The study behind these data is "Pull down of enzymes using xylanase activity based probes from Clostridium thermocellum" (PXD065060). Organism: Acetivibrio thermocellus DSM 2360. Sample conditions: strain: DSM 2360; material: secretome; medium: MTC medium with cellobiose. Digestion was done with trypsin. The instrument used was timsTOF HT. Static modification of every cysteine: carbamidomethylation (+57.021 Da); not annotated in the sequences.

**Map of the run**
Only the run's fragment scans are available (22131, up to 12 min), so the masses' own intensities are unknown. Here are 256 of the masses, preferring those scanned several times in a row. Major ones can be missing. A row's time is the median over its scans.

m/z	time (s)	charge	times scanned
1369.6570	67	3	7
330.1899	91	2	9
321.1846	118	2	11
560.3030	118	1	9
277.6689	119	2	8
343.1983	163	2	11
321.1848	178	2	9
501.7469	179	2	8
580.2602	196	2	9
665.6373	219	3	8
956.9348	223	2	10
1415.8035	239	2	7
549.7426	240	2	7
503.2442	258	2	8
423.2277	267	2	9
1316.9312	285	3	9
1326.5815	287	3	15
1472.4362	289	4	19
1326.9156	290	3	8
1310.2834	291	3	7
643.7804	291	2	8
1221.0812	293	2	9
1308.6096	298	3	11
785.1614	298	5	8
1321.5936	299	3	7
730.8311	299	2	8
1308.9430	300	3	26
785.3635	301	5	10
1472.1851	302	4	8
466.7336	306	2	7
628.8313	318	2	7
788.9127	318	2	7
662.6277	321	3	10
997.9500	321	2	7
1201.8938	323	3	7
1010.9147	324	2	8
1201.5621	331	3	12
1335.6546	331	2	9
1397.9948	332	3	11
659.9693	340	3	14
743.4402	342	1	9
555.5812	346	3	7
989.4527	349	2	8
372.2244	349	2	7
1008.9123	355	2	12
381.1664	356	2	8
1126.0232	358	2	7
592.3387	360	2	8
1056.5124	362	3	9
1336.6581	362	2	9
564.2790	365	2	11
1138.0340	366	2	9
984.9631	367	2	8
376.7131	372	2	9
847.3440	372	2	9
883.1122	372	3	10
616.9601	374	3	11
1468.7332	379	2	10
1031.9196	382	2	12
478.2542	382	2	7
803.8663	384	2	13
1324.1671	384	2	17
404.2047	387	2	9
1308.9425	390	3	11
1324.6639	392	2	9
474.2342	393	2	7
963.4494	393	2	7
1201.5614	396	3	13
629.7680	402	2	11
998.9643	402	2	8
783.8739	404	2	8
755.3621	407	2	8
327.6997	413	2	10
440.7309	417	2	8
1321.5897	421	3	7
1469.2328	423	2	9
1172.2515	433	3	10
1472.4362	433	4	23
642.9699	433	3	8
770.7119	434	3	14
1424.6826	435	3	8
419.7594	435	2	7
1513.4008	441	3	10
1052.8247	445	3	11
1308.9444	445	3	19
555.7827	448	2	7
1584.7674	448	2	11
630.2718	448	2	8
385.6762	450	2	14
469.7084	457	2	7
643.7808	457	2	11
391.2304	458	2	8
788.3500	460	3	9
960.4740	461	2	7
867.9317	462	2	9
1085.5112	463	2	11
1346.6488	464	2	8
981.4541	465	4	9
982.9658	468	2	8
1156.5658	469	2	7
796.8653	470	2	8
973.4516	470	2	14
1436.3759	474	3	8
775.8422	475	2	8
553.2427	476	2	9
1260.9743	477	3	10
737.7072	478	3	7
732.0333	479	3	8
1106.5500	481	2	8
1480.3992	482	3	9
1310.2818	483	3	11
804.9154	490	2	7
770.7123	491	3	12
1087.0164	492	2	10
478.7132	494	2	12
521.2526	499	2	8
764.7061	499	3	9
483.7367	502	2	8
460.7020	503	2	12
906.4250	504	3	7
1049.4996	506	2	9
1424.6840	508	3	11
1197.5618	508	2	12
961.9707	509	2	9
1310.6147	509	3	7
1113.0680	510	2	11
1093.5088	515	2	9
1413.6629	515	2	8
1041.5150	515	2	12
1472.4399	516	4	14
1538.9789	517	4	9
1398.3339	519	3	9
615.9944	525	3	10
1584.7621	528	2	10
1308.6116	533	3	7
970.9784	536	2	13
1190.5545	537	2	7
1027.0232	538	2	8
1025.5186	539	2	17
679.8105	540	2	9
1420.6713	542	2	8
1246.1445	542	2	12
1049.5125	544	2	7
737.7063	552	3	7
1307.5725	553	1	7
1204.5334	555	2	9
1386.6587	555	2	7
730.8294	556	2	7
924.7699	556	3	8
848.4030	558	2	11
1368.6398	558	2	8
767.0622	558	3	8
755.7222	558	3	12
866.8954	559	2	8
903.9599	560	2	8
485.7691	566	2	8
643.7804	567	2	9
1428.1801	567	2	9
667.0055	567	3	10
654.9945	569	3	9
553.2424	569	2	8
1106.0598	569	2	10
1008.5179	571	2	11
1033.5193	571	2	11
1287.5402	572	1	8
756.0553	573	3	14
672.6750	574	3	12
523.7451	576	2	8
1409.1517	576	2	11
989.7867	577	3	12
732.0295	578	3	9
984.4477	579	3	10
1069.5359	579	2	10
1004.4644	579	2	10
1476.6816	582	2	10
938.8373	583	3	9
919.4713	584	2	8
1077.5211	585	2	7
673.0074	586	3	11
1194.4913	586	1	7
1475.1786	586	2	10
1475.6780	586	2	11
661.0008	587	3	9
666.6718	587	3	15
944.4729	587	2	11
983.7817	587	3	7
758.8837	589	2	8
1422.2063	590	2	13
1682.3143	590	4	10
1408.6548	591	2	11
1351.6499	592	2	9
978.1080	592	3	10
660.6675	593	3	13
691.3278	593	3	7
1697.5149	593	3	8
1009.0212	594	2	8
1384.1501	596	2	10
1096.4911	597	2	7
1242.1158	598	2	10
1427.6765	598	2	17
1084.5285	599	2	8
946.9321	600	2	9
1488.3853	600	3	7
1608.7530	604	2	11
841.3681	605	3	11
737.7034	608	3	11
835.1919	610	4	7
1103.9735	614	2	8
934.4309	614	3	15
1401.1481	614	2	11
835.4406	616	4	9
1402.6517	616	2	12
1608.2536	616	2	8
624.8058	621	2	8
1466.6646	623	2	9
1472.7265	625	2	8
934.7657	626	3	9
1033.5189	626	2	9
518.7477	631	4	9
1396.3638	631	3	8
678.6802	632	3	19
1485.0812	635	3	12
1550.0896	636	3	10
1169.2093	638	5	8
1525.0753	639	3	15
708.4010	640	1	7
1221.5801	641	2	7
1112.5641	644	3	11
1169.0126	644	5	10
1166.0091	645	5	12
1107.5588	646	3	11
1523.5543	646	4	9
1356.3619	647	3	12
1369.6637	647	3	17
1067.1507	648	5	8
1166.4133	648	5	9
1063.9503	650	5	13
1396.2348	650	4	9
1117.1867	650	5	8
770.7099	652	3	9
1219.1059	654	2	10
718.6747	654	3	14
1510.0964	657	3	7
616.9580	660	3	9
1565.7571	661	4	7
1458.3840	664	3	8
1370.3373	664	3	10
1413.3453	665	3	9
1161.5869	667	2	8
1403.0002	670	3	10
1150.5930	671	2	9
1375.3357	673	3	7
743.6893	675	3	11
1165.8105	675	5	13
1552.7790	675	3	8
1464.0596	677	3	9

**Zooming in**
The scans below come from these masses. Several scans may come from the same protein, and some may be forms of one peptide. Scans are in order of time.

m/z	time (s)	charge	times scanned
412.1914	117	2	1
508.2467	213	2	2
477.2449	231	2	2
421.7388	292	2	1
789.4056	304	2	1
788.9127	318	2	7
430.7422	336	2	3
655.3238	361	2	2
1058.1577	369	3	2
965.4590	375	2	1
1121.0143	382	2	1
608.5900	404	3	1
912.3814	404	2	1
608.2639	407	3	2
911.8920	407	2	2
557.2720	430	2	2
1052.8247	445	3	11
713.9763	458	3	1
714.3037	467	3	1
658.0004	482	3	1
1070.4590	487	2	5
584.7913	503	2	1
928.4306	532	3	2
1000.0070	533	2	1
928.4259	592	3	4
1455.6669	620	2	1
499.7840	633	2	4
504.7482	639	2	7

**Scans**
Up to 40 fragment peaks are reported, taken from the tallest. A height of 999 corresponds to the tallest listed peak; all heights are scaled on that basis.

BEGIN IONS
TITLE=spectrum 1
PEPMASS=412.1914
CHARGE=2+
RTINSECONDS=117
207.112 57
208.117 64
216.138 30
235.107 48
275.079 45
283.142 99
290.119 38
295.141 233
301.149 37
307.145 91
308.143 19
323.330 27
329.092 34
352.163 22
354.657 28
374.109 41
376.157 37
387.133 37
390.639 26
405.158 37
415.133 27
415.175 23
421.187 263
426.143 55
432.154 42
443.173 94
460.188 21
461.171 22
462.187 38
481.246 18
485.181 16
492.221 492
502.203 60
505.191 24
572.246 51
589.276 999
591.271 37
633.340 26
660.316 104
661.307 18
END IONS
Ion assignments: 307.145 y2 +CK, 421.187 y3 +N, 492.221 y4 +A, 589.276 y5 +P, 295.141 y5(2+), 660.316 y6 +A, 235.107 b2 +YA, 290.119 y2-NH3, 572.246 y5-NH3, 207.112 a2, 275.079 internal-NC, 283.142 internal-PAN, 443.173 internal-PANC
Sequence: YAPANCK
Confidence: 0.99
From: Beta-xylanase (Cthe_0912, A3DDW7)

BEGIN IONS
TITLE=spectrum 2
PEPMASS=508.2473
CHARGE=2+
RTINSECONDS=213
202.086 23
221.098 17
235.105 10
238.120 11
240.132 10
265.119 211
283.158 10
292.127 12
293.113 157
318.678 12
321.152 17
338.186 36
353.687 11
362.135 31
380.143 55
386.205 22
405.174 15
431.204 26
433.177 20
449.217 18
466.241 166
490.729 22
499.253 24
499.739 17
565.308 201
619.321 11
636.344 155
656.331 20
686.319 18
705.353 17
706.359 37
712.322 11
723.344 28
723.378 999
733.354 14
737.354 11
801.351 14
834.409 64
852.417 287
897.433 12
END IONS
Ion assignments: 338.186 y2 +YR, 466.241 y3 +Q, 565.308 y4 +V, 283.158 y4(2+), 636.344 y5 +A, 318.678 y5(2+), 723.378 y6 +S, 852.417 y7 +E, 293.113 b2 +YE, 380.143 b3 +S, 321.152 y2-NH3, 449.217 y3-NH3, 619.321 y5-NH3, 706.359 y6-NH3, 834.409 y7-H2O, 362.135 b3-H2O, 433.177 b4-H2O, 265.119 a2, 499.739 parent-NH3(2+), 292.127 internal-QY, 386.205 internal-SAVQ
Sequence: YESAVQYR
Confidence: 0.99
From: Beta-xylanase (Cthe_0912, A3DDW7)

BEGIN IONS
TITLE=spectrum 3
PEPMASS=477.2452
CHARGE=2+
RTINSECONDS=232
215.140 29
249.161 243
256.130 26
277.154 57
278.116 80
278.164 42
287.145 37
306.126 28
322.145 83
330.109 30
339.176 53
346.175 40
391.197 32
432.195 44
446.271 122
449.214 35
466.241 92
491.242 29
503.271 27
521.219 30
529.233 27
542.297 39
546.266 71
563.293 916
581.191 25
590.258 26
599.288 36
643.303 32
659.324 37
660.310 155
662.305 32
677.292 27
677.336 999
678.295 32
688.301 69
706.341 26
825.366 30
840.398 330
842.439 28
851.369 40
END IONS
Ion assignments: 466.241 y3 +QYR, 563.293 y4 +P, 677.336 y5 +N, 840.398 y6 +Y, 277.154 b2 +LY, 391.197 b3 +N, 449.214 y3-NH3, 546.266 y4-NH3, 660.310 y5-NH3, 599.288 b5-NH3, 249.161 a2
Sequence: LYNPQYR
Confidence: 0.98
From: Beta-xylanase (Cthe_0912, A3DDW7)

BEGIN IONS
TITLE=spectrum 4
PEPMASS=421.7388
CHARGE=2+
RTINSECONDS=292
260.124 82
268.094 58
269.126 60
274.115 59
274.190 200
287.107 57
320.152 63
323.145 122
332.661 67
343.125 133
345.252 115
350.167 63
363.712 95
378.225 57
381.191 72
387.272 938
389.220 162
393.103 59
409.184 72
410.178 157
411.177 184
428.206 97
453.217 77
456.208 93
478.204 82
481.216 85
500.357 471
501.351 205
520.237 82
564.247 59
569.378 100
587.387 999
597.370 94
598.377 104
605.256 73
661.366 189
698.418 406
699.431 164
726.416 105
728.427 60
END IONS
Ion assignments: 274.190 y2 +VR, 387.272 y3 +L, 500.357 y4 +L, 587.387 y5 +S, 698.418 y6 +E(-h2o), 343.125 b4, 456.208 b5 +L, 569.378 y5-H2O
Sequence: GSE(-h2o)SLLVR
Confidence: 0.80
Close rivals: GS(-h2o)ESLLVR (0.10); none of these (0.10)
From: Beta-xylanase (Cthe_0912, A3DDW7)

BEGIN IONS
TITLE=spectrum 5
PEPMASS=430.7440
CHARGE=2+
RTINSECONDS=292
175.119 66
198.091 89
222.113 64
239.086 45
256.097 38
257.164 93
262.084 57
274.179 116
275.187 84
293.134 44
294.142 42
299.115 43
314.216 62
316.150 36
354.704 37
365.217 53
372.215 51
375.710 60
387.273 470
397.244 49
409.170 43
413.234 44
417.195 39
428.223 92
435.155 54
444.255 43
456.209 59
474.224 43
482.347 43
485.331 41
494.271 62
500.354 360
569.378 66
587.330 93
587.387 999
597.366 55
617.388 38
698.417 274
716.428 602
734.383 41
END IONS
Ion assignments: 175.119 y1 +R, 387.273 y3 +LV, 500.354 y4 +L, 587.387 y5 +S, 716.428 y6 +E, 474.224 b5, 257.164 y2-NH3, 482.347 y4-H2O, 569.378 y5-H2O, 698.417 y6-H2O, 256.097 b3-H2O, 456.209 b5-H2O, 417.195 internal-SESL
Sequence: GSESLLVR
Confidence: 0.99
From: Beta-xylanase (Cthe_0912, A3DDW7)

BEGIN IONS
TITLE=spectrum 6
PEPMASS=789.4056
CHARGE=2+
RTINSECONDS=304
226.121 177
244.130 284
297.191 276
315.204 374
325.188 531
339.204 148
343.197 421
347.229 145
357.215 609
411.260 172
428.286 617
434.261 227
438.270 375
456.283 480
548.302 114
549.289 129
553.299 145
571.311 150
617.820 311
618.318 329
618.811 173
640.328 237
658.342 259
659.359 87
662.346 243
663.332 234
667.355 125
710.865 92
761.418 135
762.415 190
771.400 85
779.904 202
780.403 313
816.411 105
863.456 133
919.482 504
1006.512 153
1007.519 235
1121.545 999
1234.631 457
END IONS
Ion assignments: 347.229 y3 +SIK, 434.261 y4 +S, 548.302 y5 +N, 662.346 y6 +N, 761.418 y7 +V, 919.482 y9 +GT, 1006.512 y10 +S, 1121.545 y11 +N(deam), 1234.631 y12 +L, 617.820 y12(2+), 667.355 y13(2+) +V, 710.865 y14(2+) +S, 244.130 b3 +VGS, 343.197 b4 +V, 456.283 b5 +L, 571.311 b6 +N(deam), 658.342 b7 +S, 816.411 b9 +GT, 226.121 b3-H2O, 325.188 b4-H2O, 438.270 b5-H2O, 553.299 b6-H2O, 640.328 b7-H2O, 315.204 a4, 428.286 a5, 779.904 parent-H2O(2+), 780.403 parent-NH3(2+), 357.215 internal-GSVL, 618.318 y12(2+) M+1, 762.415 y7 M+1, 1007.519 y10 M+1
Sequence: VGSVLN(deam)SGTVNNSSIK via the M+1 peak
Confidence: 0.90
From: Beta-xylanase (Cthe_0912, A3DDW7)

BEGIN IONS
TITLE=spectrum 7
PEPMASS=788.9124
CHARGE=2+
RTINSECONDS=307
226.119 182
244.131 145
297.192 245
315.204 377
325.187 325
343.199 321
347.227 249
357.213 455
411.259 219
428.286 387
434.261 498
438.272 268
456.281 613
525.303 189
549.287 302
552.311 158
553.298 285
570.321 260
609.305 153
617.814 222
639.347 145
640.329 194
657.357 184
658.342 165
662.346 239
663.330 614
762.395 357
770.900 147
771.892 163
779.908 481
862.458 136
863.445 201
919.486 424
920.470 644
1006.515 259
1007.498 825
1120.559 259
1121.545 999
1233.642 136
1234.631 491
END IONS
Ion assignments: 347.227 y3 +SIK, 434.261 y4 +S, 549.287 y5 +N(deam), 663.330 y6 +N, 762.395 y7 +V, 863.445 y8 +T, 920.470 y9 +G, 1007.498 y10 +S, 1121.545 y11 +N, 1234.631 y12 +L, 617.814 y12(2+), 244.131 b3 +VGS, 343.199 b4 +V, 456.281 b5 +L, 570.321 b6 +N, 657.357 b7 +S, 609.305 y12-NH3(2+), 658.342 y13-H2O(2+), 226.119 b3-H2O, 325.187 b4-H2O, 438.272 b5-H2O, 552.311 b6-H2O, 553.298 b6-NH3, 639.347 b7-H2O, 640.329 b7-NH3, 315.204 a4, 428.286 a5, 779.908 parent-H2O(2+), 357.213 internal-GSVL
Sequence: VGSVLNSGTVNN(deam)SSIK
Confidence: 0.98
From: Beta-xylanase (Cthe_0912, A3DDW7)

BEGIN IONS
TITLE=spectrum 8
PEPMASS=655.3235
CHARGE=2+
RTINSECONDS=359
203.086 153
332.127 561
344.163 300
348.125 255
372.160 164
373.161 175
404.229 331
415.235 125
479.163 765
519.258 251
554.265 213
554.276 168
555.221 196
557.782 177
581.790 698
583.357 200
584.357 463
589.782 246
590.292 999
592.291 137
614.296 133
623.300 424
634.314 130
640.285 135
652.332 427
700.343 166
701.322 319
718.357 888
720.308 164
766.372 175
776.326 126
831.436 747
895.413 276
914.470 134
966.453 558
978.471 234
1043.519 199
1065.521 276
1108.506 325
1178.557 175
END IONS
Ion assignments: 652.332 y6, 766.372 y7 +N, 895.413 y8 +E, 966.453 y9 +A, 1065.521 y10 +V, 581.790 y11(2+) +P, 415.235 b4, 634.314 y6-H2O
Sequence: FPVAENPSSSFK
Confidence: 0.99
From: Beta-xylanase (Cthe_0912, A3DDW7)

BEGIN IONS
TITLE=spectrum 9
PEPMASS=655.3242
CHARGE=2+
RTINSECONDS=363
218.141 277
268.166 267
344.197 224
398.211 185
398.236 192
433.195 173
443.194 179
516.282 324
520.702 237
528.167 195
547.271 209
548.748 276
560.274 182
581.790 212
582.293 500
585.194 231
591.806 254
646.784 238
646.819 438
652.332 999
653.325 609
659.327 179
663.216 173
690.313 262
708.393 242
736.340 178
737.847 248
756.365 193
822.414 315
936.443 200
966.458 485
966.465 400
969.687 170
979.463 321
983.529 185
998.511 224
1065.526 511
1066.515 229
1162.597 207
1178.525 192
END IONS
The same precursor as scan 8 and at about the same time. The peaks in common include that scan's y6, y9, y10 and y11(2+).
Ion assignments: 652.332 y6, 966.458 y9 +AEN, 1065.526 y10 +V, 1162.597 y11 +P, 581.790 y11(2+), 344.197 b3 +FPV, 646.819 parent-NH3(2+), 268.166 internal-PVA
Sequence: FPVAENPSSSFK
Confidence: 0.90
From: Beta-xylanase (Cthe_0912, A3DDW7)

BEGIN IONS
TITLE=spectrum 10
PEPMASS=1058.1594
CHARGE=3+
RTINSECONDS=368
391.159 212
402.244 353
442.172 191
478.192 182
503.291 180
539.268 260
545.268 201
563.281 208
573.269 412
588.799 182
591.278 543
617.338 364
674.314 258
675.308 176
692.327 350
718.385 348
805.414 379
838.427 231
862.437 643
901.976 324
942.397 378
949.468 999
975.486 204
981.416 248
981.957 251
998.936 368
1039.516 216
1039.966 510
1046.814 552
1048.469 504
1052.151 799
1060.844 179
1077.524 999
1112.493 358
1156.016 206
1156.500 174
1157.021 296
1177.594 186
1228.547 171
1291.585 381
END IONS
Ion assignments: 402.244 y3 +NIR, 503.291 y4 +T, 617.338 y5 +N, 718.385 y6 +T, 805.414 y7 +S, 862.437 y8 +G, 949.468 y9 +S, 1077.524 y10 +Q, 539.268 y10(2+), 588.799 y11(2+) +V, 1039.516 y19(2+), 1291.585 y23(2+), 391.159 b3 +EFN, 478.192 b4 +S, 591.278 b5 +I, 692.327 b6 +T, 981.416 b8 +CE, 942.397 b16(2+), 998.936 b17(2+) +L, 1048.469 b18(2+) +V, 1112.493 b19(2+) +Q, 1156.016 b20(2+) +S, 573.269 b5-H2O, 674.314 b6-H2O, 675.308 b6-NH3, 1039.966 b18-NH3(2+), 563.281 a5, 1052.151 parent-H2O(3+)
Sequence: EFNSITCENEM(ox)KPDATLVQSGSTNTNIR
Confidence: 0.98
From: Beta-xylanase (Cthe_0912, A3DDW7)

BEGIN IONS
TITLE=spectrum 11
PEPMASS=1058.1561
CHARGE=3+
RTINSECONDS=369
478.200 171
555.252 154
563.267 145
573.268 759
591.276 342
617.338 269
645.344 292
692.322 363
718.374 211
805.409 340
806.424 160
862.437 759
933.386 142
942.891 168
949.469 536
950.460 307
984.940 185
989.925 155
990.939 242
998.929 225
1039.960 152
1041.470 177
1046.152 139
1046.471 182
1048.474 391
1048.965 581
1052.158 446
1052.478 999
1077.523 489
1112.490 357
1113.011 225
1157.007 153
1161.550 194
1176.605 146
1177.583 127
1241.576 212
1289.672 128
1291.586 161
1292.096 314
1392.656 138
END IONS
Same precursor as scan 10 and at about the same time. The peaks in common include that scan's b19(2+), y5, y6, y7, y8, y9, y10 and y23(2+).
Ion assignments: 617.338 y5, 718.374 y6 +T, 805.409 y7 +S, 862.437 y8 +G, 949.469 y9 +S, 1077.523 y10 +Q, 1176.605 y11 +V, 1289.672 y12 +L, 645.344 y12(2+), 1291.586 y23(2+), 478.200 b4, 591.276 b5 +I, 692.322 b6 +T, 998.929 b17(2+), 1048.474 b18(2+) +V, 1112.490 b19(2+) +Q, 573.268 b5-H2O, 933.386 b16-H2O(2+), 989.925 b17-H2O(2+), 1039.960 b18-NH3(2+), 1052.158 parent-H2O(3+), 1052.478 parent-NH3(3+), 1292.096 y23(2+) M+1
Sequence: EFNSITCENEM(ox)KPDATLVQSGSTNTNIR
Confidence: 0.90
From: Beta-xylanase (Cthe_0912, A3DDW7)

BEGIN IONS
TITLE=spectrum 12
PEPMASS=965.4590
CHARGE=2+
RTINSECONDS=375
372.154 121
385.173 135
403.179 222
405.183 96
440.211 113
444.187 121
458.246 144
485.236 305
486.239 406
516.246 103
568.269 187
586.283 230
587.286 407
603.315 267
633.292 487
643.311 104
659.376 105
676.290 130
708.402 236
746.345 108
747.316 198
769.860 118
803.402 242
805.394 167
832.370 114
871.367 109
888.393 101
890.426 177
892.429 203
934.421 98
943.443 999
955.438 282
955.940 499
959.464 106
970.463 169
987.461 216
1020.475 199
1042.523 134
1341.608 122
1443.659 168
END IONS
Ion assignments: 676.290 y6, 747.316 y7 +A, 943.443 y9 +PV, 1042.523 y10 +V, 586.283 y11(2+) +E, 403.179 b4, 888.393 b8, 987.461 b9 +V, 486.239 y4-H2O, 805.394 y15-NH3(2+), 385.173 b4-H2O, 871.367 b8-NH3, 959.464 a9, 440.211 internal-PVADG
Sequence: DTSVLNEEVPVADGNNEK
Confidence: 0.90
From: Glycosyltransferase 36 (Cthe_2989, A3DJQ6)

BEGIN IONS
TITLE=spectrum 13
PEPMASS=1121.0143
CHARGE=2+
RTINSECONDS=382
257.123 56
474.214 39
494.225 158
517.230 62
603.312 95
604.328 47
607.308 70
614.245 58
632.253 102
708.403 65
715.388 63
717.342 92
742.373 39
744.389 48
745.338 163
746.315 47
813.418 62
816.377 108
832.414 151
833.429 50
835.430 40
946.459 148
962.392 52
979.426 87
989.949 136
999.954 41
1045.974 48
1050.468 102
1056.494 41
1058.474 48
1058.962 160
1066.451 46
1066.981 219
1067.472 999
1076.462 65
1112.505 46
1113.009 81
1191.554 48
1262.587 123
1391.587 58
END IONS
Ion assignments: 494.225 y4, 607.308 y5 +I, 832.414 y7 +PQ, 946.459 y8 +N, 1191.554 y10 +NM, 1262.587 y11 +A, 517.230 b6, 632.253 b7 +D, 745.338 b8 +I, 816.377 b9 +A, 979.426 b10 +Y, 1050.468 b11 +A, 614.245 b7-H2O, 1391.587 b14-H2O, 717.342 a8, 1112.505 parent-NH3(2+), 1113.009 parent-NH3(2+) M+1
Sequence: AATGSEDIAYANMNPQIEAM(ox)K
Confidence: 0.99
From: Beta-xylanase (Cthe_0912, A3DDW7)

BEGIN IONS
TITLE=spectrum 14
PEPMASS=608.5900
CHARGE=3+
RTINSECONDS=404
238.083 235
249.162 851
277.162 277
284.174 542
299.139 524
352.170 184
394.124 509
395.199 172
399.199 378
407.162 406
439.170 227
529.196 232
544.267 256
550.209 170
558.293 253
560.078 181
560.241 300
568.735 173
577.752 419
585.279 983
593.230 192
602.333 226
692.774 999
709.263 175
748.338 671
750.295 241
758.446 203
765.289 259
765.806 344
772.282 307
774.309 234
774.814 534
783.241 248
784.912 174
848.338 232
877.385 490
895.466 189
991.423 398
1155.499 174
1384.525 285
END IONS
Ion assignments: 284.174 y2 +HK, 399.199 y3 +D, 585.279 y4 +W, 748.338 y5 +Y, 877.385 y6 +E, 991.423 y7 +N, 577.752 y8(2+) +Y, 1384.525 y10 +N(deam)D, 692.774 y10(2+), 774.309 y11(2+) +Y, 568.735 y8-H2O(2+), 765.289 y11-H2O(2+), 765.806 y11-NH3(2+), 249.162 a2, 394.124 internal-YN(deam)D, 439.170 internal-WDH
Sequence: LYYN(deam)DYNEYWDHK
Confidence: 0.95
From: Beta-xylanase (Cthe_0912, A3DDW7)

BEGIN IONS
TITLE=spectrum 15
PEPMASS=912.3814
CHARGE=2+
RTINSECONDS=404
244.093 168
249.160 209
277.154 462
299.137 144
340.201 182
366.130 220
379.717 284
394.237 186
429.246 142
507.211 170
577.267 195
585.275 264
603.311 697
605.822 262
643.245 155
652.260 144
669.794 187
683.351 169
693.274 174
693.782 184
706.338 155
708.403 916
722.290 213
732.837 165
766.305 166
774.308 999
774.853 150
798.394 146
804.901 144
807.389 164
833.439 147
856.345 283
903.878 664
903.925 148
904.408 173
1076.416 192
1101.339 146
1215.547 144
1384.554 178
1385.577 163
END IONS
Ion assignments: 585.275 y4, 1384.554 y10, 774.308 y11(2+) +Y, 277.154 b2 +LY, 1076.416 b8, 652.260 b5-NH3, 249.160 a2, 903.878 parent-NH3(2+)
Sequence: LYYNDYN(deam)EYWDHK
Confidence: 0.20
Close rivals: LYYN(deam)DYNEYWDHK (0.15); none of these (0.65)
From: Beta-xylanase (Cthe_0912, A3DDW7), if the peptide is right

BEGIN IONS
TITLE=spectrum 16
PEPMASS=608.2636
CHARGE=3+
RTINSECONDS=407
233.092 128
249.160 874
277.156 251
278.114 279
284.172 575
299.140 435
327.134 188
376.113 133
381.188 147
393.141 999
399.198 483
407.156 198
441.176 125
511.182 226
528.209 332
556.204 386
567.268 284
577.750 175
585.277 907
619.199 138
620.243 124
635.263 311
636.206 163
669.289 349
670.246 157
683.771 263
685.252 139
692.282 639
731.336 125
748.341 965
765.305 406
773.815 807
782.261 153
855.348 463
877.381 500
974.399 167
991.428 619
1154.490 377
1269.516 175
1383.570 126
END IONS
Relative to scan 14, the neutral mass is about 0.98 Da lighter. Shared peaks include scan 14's y2, y3, y4, y5, y6, y7 and y8(2+). Moved by the same mass, divided by the ion's charge: that scan's y10 to 1383.570, y10(2+) to 692.282, y11(2+) to 773.815.
Ion assignments: 284.172 y2 +HK, 399.198 y3 +D, 585.277 y4 +W, 748.341 y5 +Y, 877.381 y6 +E, 991.428 y7 +N, 1154.490 y8 +Y, 577.750 y8(2+), 1269.516 y9 +D, 635.263 y9(2+), 1383.570 y10 +N, 692.282 y10(2+), 773.815 y11(2+) +Y, 855.348 y12(2+) +Y, 277.156 b2 +LY, 669.289 b5 +YND, 381.188 y3-H2O, 567.268 y4-H2O, 974.399 y7-NH3, 683.771 y10-NH3(2+), 765.305 y11-NH3(2+), 249.160 a2, 278.114 internal-YN, 299.140 internal-YY-CO, 327.134 internal-YY, 393.141 internal-YND, 407.156 internal-YNE, 441.176 internal-YYN, 556.204 internal-YYND
Sequence: LYYNDYNEYWDHK
Confidence: 0.99
From: Beta-xylanase (Cthe_0912, A3DDW7)

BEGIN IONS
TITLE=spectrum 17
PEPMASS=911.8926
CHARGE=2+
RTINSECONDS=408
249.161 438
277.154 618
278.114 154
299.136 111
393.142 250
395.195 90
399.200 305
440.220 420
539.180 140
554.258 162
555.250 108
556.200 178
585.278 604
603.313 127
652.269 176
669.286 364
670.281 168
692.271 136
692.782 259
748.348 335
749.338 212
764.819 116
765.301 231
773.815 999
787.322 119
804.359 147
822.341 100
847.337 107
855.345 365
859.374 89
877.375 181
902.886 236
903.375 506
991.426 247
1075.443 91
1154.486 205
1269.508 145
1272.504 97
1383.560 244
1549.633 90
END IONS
The same neutral mass as scan 16, in a different charge state and at about the same time. Shared peaks include that scan's y6, y7, y8, y9, y10, y10(2+), y11(2+) and y12(2+).
Ion assignments: 399.200 y3 +DHK, 585.278 y4 +W, 748.348 y5 +Y, 877.375 y6 +E, 991.426 y7 +N, 1154.486 y8 +Y, 1269.508 y9 +D, 1383.560 y10 +N, 692.271 y10(2+), 773.815 y11(2+) +Y, 855.345 y12(2+) +Y, 277.154 b2 +LY, 440.220 b3 +Y, 554.258 b4 +N, 669.286 b5 +D, 1075.443 b8 +YNE, 859.374 y6-H2O, 764.819 y11-H2O(2+), 765.301 y11-NH3(2+), 652.269 b5-NH3, 249.161 a2, 902.886 parent-H2O(2+), 903.375 parent-NH3(2+), 278.114 internal-YN, 393.142 internal-YND, 556.200 internal-YYND
Sequence: LYYNDYNEYWDHK
Confidence: 0.99
From: Beta-xylanase (Cthe_0912, A3DDW7)

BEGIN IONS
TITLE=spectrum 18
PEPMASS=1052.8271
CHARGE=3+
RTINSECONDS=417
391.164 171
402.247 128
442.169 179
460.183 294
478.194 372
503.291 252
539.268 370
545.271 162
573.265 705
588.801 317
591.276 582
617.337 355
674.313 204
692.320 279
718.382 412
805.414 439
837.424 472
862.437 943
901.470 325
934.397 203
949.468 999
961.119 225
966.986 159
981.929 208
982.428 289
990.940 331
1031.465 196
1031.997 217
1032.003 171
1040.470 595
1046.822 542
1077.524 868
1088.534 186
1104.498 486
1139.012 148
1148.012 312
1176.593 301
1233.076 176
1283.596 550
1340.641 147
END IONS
Against scan 11, this peptide measures about 15.99 Da lighter. Recurring here: that scan's b6, y5, y6, y7, y8, y9, y10 and y11. Shifted by that mass, divided by the ion's charge: scan 11's b17(2+) to 990.940, b18(2+) to 1040.470, b19(2+) to 1104.498, y23(2+) to 1283.596.
Ion assignments: 402.247 y3 +NIR, 503.291 y4 +T, 617.337 y5 +N, 718.382 y6 +T, 805.414 y7 +S, 862.437 y8 +G, 949.468 y9 +S, 1077.524 y10 +Q, 539.268 y10(2+), 1176.593 y11 +V, 588.801 y11(2+), 837.424 y16(2+), 901.470 y17(2+) +K, 966.986 y18(2+) +M, 1088.534 y20(2+) +NE, 1233.076 y22(2+) +CE, 1283.596 y23(2+) +T, 391.164 b3 +EFN, 478.194 b4 +S, 591.276 b5 +I, 692.320 b6 +T, 934.397 b16(2+), 990.940 b17(2+) +L, 1040.470 b18(2+) +V, 1104.498 b19(2+) +Q, 1148.012 b20(2+) +S, 460.183 b4-H2O, 573.265 b5-H2O, 674.313 b6-H2O, 981.929 b17-H2O(2+), 982.428 b17-NH3(2+), 1031.465 b18-H2O(2+), 1139.012 b20-H2O(2+), 1046.822 parent-H2O(3+)
Sequence: EFNSITCENEMKPDATLVQSGSTNTNIR
Confidence: 0.99
From: Beta-xylanase (Cthe_0912, A3DDW7)

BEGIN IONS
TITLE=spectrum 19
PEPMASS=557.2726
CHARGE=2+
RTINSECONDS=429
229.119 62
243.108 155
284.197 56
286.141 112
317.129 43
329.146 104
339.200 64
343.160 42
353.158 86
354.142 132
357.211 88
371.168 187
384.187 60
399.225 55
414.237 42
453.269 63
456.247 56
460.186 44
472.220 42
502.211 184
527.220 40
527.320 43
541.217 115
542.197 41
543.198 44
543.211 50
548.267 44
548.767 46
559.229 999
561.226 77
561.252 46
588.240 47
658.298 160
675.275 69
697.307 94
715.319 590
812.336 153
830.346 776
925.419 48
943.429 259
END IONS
Ion assignments: 243.108 y2 +SH, 371.168 y3 +Q, 502.211 y4 +M, 559.229 y5 +G, 658.298 y6 +V, 715.319 y7 +G, 830.346 y8 +D, 943.429 y9 +L, 472.220 y9(2+), 284.197 b3 +GLL, 399.225 b4 +D, 456.247 b5 +G, 353.158 y3-H2O, 354.142 y3-NH3, 541.217 y5-H2O, 542.197 y5-NH3, 697.307 y7-H2O, 812.336 y8-H2O, 925.419 y9-H2O, 548.267 parent-H2O(2+), 229.119 internal-LD, 286.141 internal-LDG, 317.129 internal-GMQ, 329.146 internal-DGVG, 548.767 parent-H2O(2+) M+1
Sequence: GLLDGVGMQSH
Confidence: 0.99
From: Beta-xylanase (Cthe_0912, A3DDW7)

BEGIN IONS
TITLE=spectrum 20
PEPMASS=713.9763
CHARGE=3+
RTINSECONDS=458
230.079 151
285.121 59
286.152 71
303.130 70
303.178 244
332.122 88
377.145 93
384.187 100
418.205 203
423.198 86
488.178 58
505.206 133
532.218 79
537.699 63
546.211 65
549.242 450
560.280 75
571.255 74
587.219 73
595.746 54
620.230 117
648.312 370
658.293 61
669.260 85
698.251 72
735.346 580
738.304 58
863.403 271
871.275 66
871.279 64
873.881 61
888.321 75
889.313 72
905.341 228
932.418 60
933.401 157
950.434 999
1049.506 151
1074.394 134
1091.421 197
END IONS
Ion assignments: 303.178 y2 +QR, 418.205 y3 +D, 549.242 y4 +M, 648.312 y5 +V, 735.346 y6 +S, 863.403 y7 +Q, 950.434 y8 +S, 1049.506 y9 +V, 230.079 b2 +DN, 377.145 b3 +F, 505.206 b4 +Q, 620.230 b5 +D, 905.341 b8 +NGN, 1091.421 b9 +W, 286.152 y2-NH3, 532.218 y4-NH3, 423.198 y7-H2O(2+), 932.418 y8-H2O, 933.401 y8-NH3, 873.881 y15-NH3(2+), 488.178 b4-NH3, 888.321 b8-NH3, 1074.394 b9-NH3, 285.121 internal-SQS-H2O, 303.130 internal-SQS
Sequence: DNFQDNGNWVSQSVMDQR
Confidence: 0.99
From: Beta-xylanase (Cthe_0912, A3DDW7)

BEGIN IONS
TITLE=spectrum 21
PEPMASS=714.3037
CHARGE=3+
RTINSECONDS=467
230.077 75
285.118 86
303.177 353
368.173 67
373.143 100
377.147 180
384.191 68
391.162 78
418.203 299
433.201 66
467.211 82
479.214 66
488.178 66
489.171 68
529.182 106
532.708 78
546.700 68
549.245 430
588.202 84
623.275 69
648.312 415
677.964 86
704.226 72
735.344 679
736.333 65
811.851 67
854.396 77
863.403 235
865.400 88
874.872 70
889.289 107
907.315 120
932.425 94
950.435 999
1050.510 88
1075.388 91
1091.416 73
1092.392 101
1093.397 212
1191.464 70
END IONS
Against scan 20, the neutral mass is about 0.98 Da heavier. Shared peaks include scan 20's b3, y2, y3, y4, y5, y6, y7 and y8. Shifted by that mass: that scan's b9 to 1092.392.
Ion assignments: 303.177 y2 +QR, 418.203 y3 +D, 549.245 y4 +M, 648.312 y5 +V, 735.344 y6 +S, 368.173 y6(2+), 863.403 y7 +Q, 950.435 y8 +S, 230.077 b2 +DN, 377.147 b3 +F, 1092.392 b9, 1191.464 b10 +V, 932.425 y8-H2O, 467.211 y8-NH3(2+), 488.178 b4-NH3, 889.289 b8-NH3, 1075.388 b9-NH3, 391.162 internal-FQD
Sequence: DNFQDN(deam)GNWVSQSVMDQR
Confidence: 0.80
Close rivals: DNFQ(deam)DNGNWVSQSVMDQR (0.10); DNFQDNGN(deam)WVSQSVMDQR (0.05)
From: Beta-xylanase (Cthe_0912, A3DDW7)

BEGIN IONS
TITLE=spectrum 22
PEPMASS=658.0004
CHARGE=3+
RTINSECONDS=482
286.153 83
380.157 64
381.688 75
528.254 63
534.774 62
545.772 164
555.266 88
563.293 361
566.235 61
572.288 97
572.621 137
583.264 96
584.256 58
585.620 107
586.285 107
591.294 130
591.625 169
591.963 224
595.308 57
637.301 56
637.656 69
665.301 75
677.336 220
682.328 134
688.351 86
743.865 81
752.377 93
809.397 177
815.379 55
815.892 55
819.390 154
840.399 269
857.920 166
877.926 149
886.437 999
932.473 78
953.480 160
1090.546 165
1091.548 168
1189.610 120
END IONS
Compared with scan 3, the neutral mass is about 1018.50 Da heavier. Recurring here: scan 3's y4, y5 and y6.
Ion assignments: 563.293 y4, 677.336 y5 +N, 840.399 y6 +Y, 953.480 y7 +L, 1090.546 y8 +H, 545.772 y8(2+), 1189.610 y9 +V, 595.308 y9(2+), 688.351 y10(2+) +W, 752.377 y11(2+) +Q, 809.397 y12(2+) +N, 857.920 y13(2+) +P, 572.288 y13(3+), 886.437 y14(2+) +G, 591.294 y14(3+), 743.865 y11-NH3(2+), 877.926 y14-NH3(2+), 286.153 internal-WV, 528.254 internal-NQWV, 572.621 y13(3+) M+1, 591.625 y14(3+) M+1, 591.963 y14(3+) M+2, 1091.548 y8 M+1
Sequence: TVGPNQWVHLYNPQYR
Confidence: 0.99
From: Beta-xylanase (Cthe_0912, A3DDW7)

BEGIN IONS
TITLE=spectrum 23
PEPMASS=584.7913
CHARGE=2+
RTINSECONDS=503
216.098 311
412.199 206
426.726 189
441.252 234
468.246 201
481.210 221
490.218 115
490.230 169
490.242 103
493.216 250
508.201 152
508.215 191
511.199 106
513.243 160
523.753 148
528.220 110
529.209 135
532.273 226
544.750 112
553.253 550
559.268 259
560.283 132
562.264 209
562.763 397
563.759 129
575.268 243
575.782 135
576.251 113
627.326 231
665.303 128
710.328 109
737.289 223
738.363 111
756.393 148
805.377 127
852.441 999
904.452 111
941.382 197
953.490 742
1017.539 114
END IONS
Ion assignments: 441.252 y3 +FFK, 627.326 y4 +W, 852.441 y6 +PQ, 426.726 y6(2+), 953.490 y7 +T, 216.098 b2 +SQ, 738.363 y5-NH3, 468.246 y7-H2O(2+), 532.273 y8-H2O(2+), 710.328 b6-H2O, 575.782 parent-H2O(2+), 412.199 internal-PQW, 513.243 internal-TPQW, 559.268 internal-PQWF
Sequence: SQTPQWFFK
Confidence: 0.98
From: Beta-xylanase (Cthe_0912, A3DDW7)

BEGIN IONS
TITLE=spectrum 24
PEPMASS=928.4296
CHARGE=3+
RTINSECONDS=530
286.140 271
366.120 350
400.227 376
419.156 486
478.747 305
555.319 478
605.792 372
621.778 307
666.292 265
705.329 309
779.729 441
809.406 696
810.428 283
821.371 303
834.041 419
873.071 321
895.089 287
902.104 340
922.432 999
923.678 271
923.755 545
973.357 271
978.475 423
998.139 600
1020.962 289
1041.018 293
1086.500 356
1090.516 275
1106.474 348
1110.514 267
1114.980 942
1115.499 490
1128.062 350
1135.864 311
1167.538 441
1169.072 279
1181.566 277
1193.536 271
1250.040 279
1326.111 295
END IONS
Ion assignments: 809.406 y7, 478.747 y8(2+) +F, 1020.962 y18(2+), 1114.980 y20(2+) +GM, 834.041 y23(3+) +DGV, 555.319 b6, 1110.514 y10-H2O, 1106.474 y20-NH3(2+), 922.432 parent-H2O(3+), 286.140 internal-LDG
Sequence: GLLDGVGMQSHINADM(ox)N(deam)GFSGIQNYK
Confidence: 0.35
Close rivals: GLLDGVGMQSHIN(deam)ADM(ox)NGFSGIQNYK (0.10); none of these (0.55)
From: Beta-xylanase (Cthe_0912, A3DDW7), if the peptide is right

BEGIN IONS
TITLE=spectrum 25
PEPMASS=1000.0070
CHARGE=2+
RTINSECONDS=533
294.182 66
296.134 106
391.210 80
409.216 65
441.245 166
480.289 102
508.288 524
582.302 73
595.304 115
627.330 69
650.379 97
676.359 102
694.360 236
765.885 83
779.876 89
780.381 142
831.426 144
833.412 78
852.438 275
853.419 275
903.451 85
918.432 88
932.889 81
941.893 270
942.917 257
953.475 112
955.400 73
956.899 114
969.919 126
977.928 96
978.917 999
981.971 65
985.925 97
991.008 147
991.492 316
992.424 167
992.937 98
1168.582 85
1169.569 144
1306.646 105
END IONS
Relative to scan 23, the neutral mass is about 830.43 Da heavier. Shared peaks include scan 23's y3, y4, y6 and y7.
Ion assignments: 294.182 y2 +FK, 441.245 y3 +F, 627.330 y4 +W, 852.438 y6 +PQ, 953.475 y7 +T, 1168.582 y9 +SQ, 296.134 b3 +GHT, 409.216 b4 +L, 508.288 b5 +V, 694.360 b6 +W, 831.426 b7 +H, 779.876 b13(2+), 853.419 b14(2+) +F, 391.210 b4-H2O, 676.359 b6-H2O, 918.432 b15-NH3(2+), 480.289 a5, 991.008 parent-H2O(2+), 991.492 parent-NH3(2+), 780.381 b13(2+) M+1
Sequence: GHTLVWHSQTPQWFFK
Confidence: 0.98
From: Beta-xylanase (Cthe_0912, A3DDW7)

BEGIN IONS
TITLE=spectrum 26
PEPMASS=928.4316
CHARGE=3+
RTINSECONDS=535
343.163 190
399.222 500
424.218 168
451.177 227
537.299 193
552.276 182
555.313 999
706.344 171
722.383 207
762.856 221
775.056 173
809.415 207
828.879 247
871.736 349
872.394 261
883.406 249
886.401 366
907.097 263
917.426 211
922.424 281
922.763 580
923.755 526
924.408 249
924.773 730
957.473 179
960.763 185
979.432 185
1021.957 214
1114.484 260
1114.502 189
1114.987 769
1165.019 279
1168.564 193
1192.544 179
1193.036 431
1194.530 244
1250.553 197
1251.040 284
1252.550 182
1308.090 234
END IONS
Ion assignments: 424.218 y3 +NYK, 552.276 y4 +Q, 722.383 y6 +GI, 809.415 y7 +S, 1114.987 y20(2+), 1193.036 y22(2+) +GV, 1250.553 y23(2+) +D, 399.222 b4, 555.313 b6 +GV, 537.299 b6-H2O, 979.432 b19-NH3(2+), 907.097 parent-CH4SO(3+), 922.424 parent-H2O(3+), 922.763 parent-NH3(3+)
Sequence: GLLDGVGMQSHINADM(ox)N(deam)GFSGIQNYK
Confidence: 0.50
Close rivals: GLLDGVGMQSHIN(deam)ADM(ox)NGFSGIQNYK (0.25); GLLDGVGMQ(deam)SHINADM(ox)NGFSGIQNYK (0.05); none of these (0.20)
From: Beta-xylanase (Cthe_0912, A3DDW7), if the peptide is right

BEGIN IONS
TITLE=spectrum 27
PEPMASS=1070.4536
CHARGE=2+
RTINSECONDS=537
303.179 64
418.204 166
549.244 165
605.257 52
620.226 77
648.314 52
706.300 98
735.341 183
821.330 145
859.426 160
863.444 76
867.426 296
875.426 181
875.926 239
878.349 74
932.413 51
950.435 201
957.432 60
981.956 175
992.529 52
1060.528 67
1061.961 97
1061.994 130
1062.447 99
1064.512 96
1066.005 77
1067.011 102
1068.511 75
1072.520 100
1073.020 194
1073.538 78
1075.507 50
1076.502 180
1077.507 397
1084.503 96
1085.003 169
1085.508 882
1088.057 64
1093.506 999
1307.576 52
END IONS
Same neutral mass as scan 20, at another charge. Recurring here: that scan's b5, y2, y3, y4, y5, y6 and y8.
Ion assignments: 303.179 y2 +QR, 418.204 y3 +D, 549.244 y4 +M, 648.314 y5 +V, 735.341 y6 +S, 950.435 y8 +SQ, 620.226 b5
Sequence: DNFQDNGNWVSQSVMDQR
Confidence: 0.90
From: Beta-xylanase (Cthe_0912, A3DDW7)

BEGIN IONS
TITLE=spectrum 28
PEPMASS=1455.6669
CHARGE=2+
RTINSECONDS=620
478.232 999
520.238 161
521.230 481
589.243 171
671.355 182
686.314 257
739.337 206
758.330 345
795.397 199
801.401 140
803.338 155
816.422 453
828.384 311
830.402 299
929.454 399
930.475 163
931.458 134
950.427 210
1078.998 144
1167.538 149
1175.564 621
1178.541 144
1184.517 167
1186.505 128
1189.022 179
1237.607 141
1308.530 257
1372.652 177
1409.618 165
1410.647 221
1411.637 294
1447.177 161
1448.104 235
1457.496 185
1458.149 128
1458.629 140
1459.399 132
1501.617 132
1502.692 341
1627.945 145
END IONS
Ion assignments: 478.232 y4, 816.422 y7 +PQI, 930.475 y8 +N, 1175.564 y10 +NM, 686.314 b5, 828.384 b7 +AA, 929.454 b8 +T, 521.230 b4-H2O, 739.337 b6-H2O, 1184.517 b11-H2O, 1447.177 parent-NH3(2+)
Sequence: EYFVFAATGSEDIAYANMNPQIEAMK
Confidence: 0.90
From: Beta-xylanase (Cthe_0912, A3DDW7)

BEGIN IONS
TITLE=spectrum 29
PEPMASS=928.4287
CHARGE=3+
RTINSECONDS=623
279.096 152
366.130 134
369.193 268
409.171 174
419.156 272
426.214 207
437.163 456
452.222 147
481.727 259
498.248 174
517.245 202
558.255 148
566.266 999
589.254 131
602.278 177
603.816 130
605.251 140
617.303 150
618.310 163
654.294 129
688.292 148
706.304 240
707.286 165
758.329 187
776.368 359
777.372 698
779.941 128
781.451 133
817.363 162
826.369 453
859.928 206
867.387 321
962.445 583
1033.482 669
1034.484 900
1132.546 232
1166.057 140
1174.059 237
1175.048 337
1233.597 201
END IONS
Ion assignments: -
Sequence: no confident match

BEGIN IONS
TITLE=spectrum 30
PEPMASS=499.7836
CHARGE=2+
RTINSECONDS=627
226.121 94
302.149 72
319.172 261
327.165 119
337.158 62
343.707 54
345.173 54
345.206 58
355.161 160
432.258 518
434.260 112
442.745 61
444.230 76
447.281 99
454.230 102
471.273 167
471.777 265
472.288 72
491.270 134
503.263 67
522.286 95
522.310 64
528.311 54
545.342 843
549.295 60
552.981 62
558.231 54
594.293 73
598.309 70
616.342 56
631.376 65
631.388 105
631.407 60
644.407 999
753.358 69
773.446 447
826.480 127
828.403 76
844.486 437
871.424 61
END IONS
Ion assignments: 319.172 y3 +SGR, 432.258 y4 +L, 545.342 y5 +L, 644.407 y6 +V, 773.446 y7 +E, 844.486 y8 +A, 471.273 y9(2+) +P, 226.121 b3 +GPA, 355.161 b4 +E, 454.230 b5 +V, 302.149 y3-NH3, 528.311 y5-NH3, 826.480 y8-H2O, 549.295 b6-H2O, 327.165 a4, 491.270 parent-NH3(2+)
Sequence: GPAEVLLSGR
Confidence: 0.99
From: Beta-xylanase (Cthe_0912, A3DDW7)

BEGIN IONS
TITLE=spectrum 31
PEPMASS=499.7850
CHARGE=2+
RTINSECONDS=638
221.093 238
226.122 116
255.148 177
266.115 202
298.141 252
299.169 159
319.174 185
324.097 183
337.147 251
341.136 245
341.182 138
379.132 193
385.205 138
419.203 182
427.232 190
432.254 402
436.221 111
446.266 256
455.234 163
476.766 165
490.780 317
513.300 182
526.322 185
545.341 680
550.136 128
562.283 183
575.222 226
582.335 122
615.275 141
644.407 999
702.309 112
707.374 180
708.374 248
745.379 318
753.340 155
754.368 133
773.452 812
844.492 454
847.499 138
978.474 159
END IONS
Same precursor as scan 30 and at about the same time. Recurring here: that scan's b3, y3, y4, y5, y6, y7 and y8.
Ion assignments: 319.174 y3 +SGR, 432.254 y4 +L, 545.341 y5 +L, 644.407 y6 +V, 773.452 y7 +E, 844.492 y8 +A, 226.122 b3 +GPA, 337.147 b4-H2O, 436.221 b5-H2O, 490.780 parent-H2O(2+), 298.141 internal-PAE
Sequence: GPAEVLLSGR
Confidence: 0.99
From: Beta-xylanase (Cthe_0912, A3DDW7)

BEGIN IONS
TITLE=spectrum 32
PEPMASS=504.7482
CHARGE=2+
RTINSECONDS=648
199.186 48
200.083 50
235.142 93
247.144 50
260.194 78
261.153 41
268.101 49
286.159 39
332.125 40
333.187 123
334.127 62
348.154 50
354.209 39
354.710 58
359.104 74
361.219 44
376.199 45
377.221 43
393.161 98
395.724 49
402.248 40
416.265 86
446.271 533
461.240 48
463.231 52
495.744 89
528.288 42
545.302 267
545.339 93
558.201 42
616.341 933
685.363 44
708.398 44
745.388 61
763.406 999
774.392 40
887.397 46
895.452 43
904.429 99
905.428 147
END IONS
Ion assignments: 416.265 y3 +IQR, 545.302 y4 +E, 616.341 y5 +A, 763.406 y6 +F, 393.161 b3 +NMF, 745.388 y6-H2O, 495.744 parent-H2O(2+), 348.154 internal-FAE, 461.240 internal-FAEI
Sequence: NMFAEIQR
Confidence: 0.98
From: Beta-xylanase (Cthe_0912, A3DDW7)

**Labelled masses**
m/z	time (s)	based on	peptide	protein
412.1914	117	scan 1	YAPANCK	Beta-xylanase (A3DDW7)
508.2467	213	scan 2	YESAVQYR	Beta-xylanase (A3DDW7)
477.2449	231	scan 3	LYNPQYR	Beta-xylanase (A3DDW7)
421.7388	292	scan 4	GSE(-h2o)SLLVR (site uncertain)	Beta-xylanase (A3DDW7)
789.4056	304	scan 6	VGSVLN(deam)SGTVNNSSIK via the M+1 peak	Beta-xylanase (A3DDW7)
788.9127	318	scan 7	VGSVLNSGTVNN(deam)SSIK	Beta-xylanase (A3DDW7)
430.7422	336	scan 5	GSESLLVR	Beta-xylanase (A3DDW7)
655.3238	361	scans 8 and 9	FPVAENPSSSFK	Beta-xylanase (A3DDW7)
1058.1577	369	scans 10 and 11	EFNSITCENEM(ox)KPDATLVQSGSTNTNIR	Beta-xylanase (A3DDW7)
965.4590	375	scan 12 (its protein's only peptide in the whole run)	DTSVLNEEVPVADGNNEK	Glycosyltransferase 36 (A3DJQ6) (rests on one peptide)
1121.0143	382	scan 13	AATGSEDIAYANMNPQIEAM(ox)K	Beta-xylanase (A3DDW7)
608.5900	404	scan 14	LYYN(deam)DYNEYWDHK	Beta-xylanase (A3DDW7)
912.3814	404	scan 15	LYYNDYN(deam)EYWDHK (only a guess)	Beta-xylanase (A3DDW7), if the peptide is right
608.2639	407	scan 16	LYYNDYNEYWDHK	Beta-xylanase (A3DDW7)
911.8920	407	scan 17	LYYNDYNEYWDHK	Beta-xylanase (A3DDW7)
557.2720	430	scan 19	GLLDGVGMQSH	Beta-xylanase (A3DDW7)
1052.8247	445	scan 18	EFNSITCENEMKPDATLVQSGSTNTNIR	Beta-xylanase (A3DDW7)
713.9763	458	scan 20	DNFQDNGNWVSQSVMDQR	Beta-xylanase (A3DDW7)
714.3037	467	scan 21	DNFQDN(deam)GNWVSQSVMDQR (site uncertain)	Beta-xylanase (A3DDW7)
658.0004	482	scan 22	TVGPNQWVHLYNPQYR	Beta-xylanase (A3DDW7)
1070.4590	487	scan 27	DNFQDNGNWVSQSVMDQR	Beta-xylanase (A3DDW7)
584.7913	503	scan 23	SQTPQWFFK	Beta-xylanase (A3DDW7)
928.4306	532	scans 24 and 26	GLLDGVGMQSHINADM(ox)N(deam)GFSGIQNYK (only a guess)	Beta-xylanase (A3DDW7), if the peptide is right
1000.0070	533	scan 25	GHTLVWHSQTPQWFFK	Beta-xylanase (A3DDW7)
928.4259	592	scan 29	unlabelled	-
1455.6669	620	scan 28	EYFVFAATGSEDIAYANMNPQIEAMK	Beta-xylanase (A3DDW7)
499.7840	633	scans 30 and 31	GPAEVLLSGR	Beta-xylanase (A3DDW7)
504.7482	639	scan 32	NMFAEIQR	Beta-xylanase (A3DDW7)

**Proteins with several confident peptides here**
- Scans 1, 2, 3, 4, 5, 6, 7, 8, 9, 10, 11, 13, 14, 16, 17, 18, 19, 20, 21, 22, 23, 25, 27, 28, 30, 31 and 32: 17 peptides of Beta-xylanase (Cthe_0912, A3DDW7). These scans cover residues 205-220, 226-253, 275-308, 315-322, 384-403, 418-428, 584-593, 598-605, 668-683, 794-813 and 1007-1032 of its 1077 residues. Scans 15, 24 and 26 may belong here too.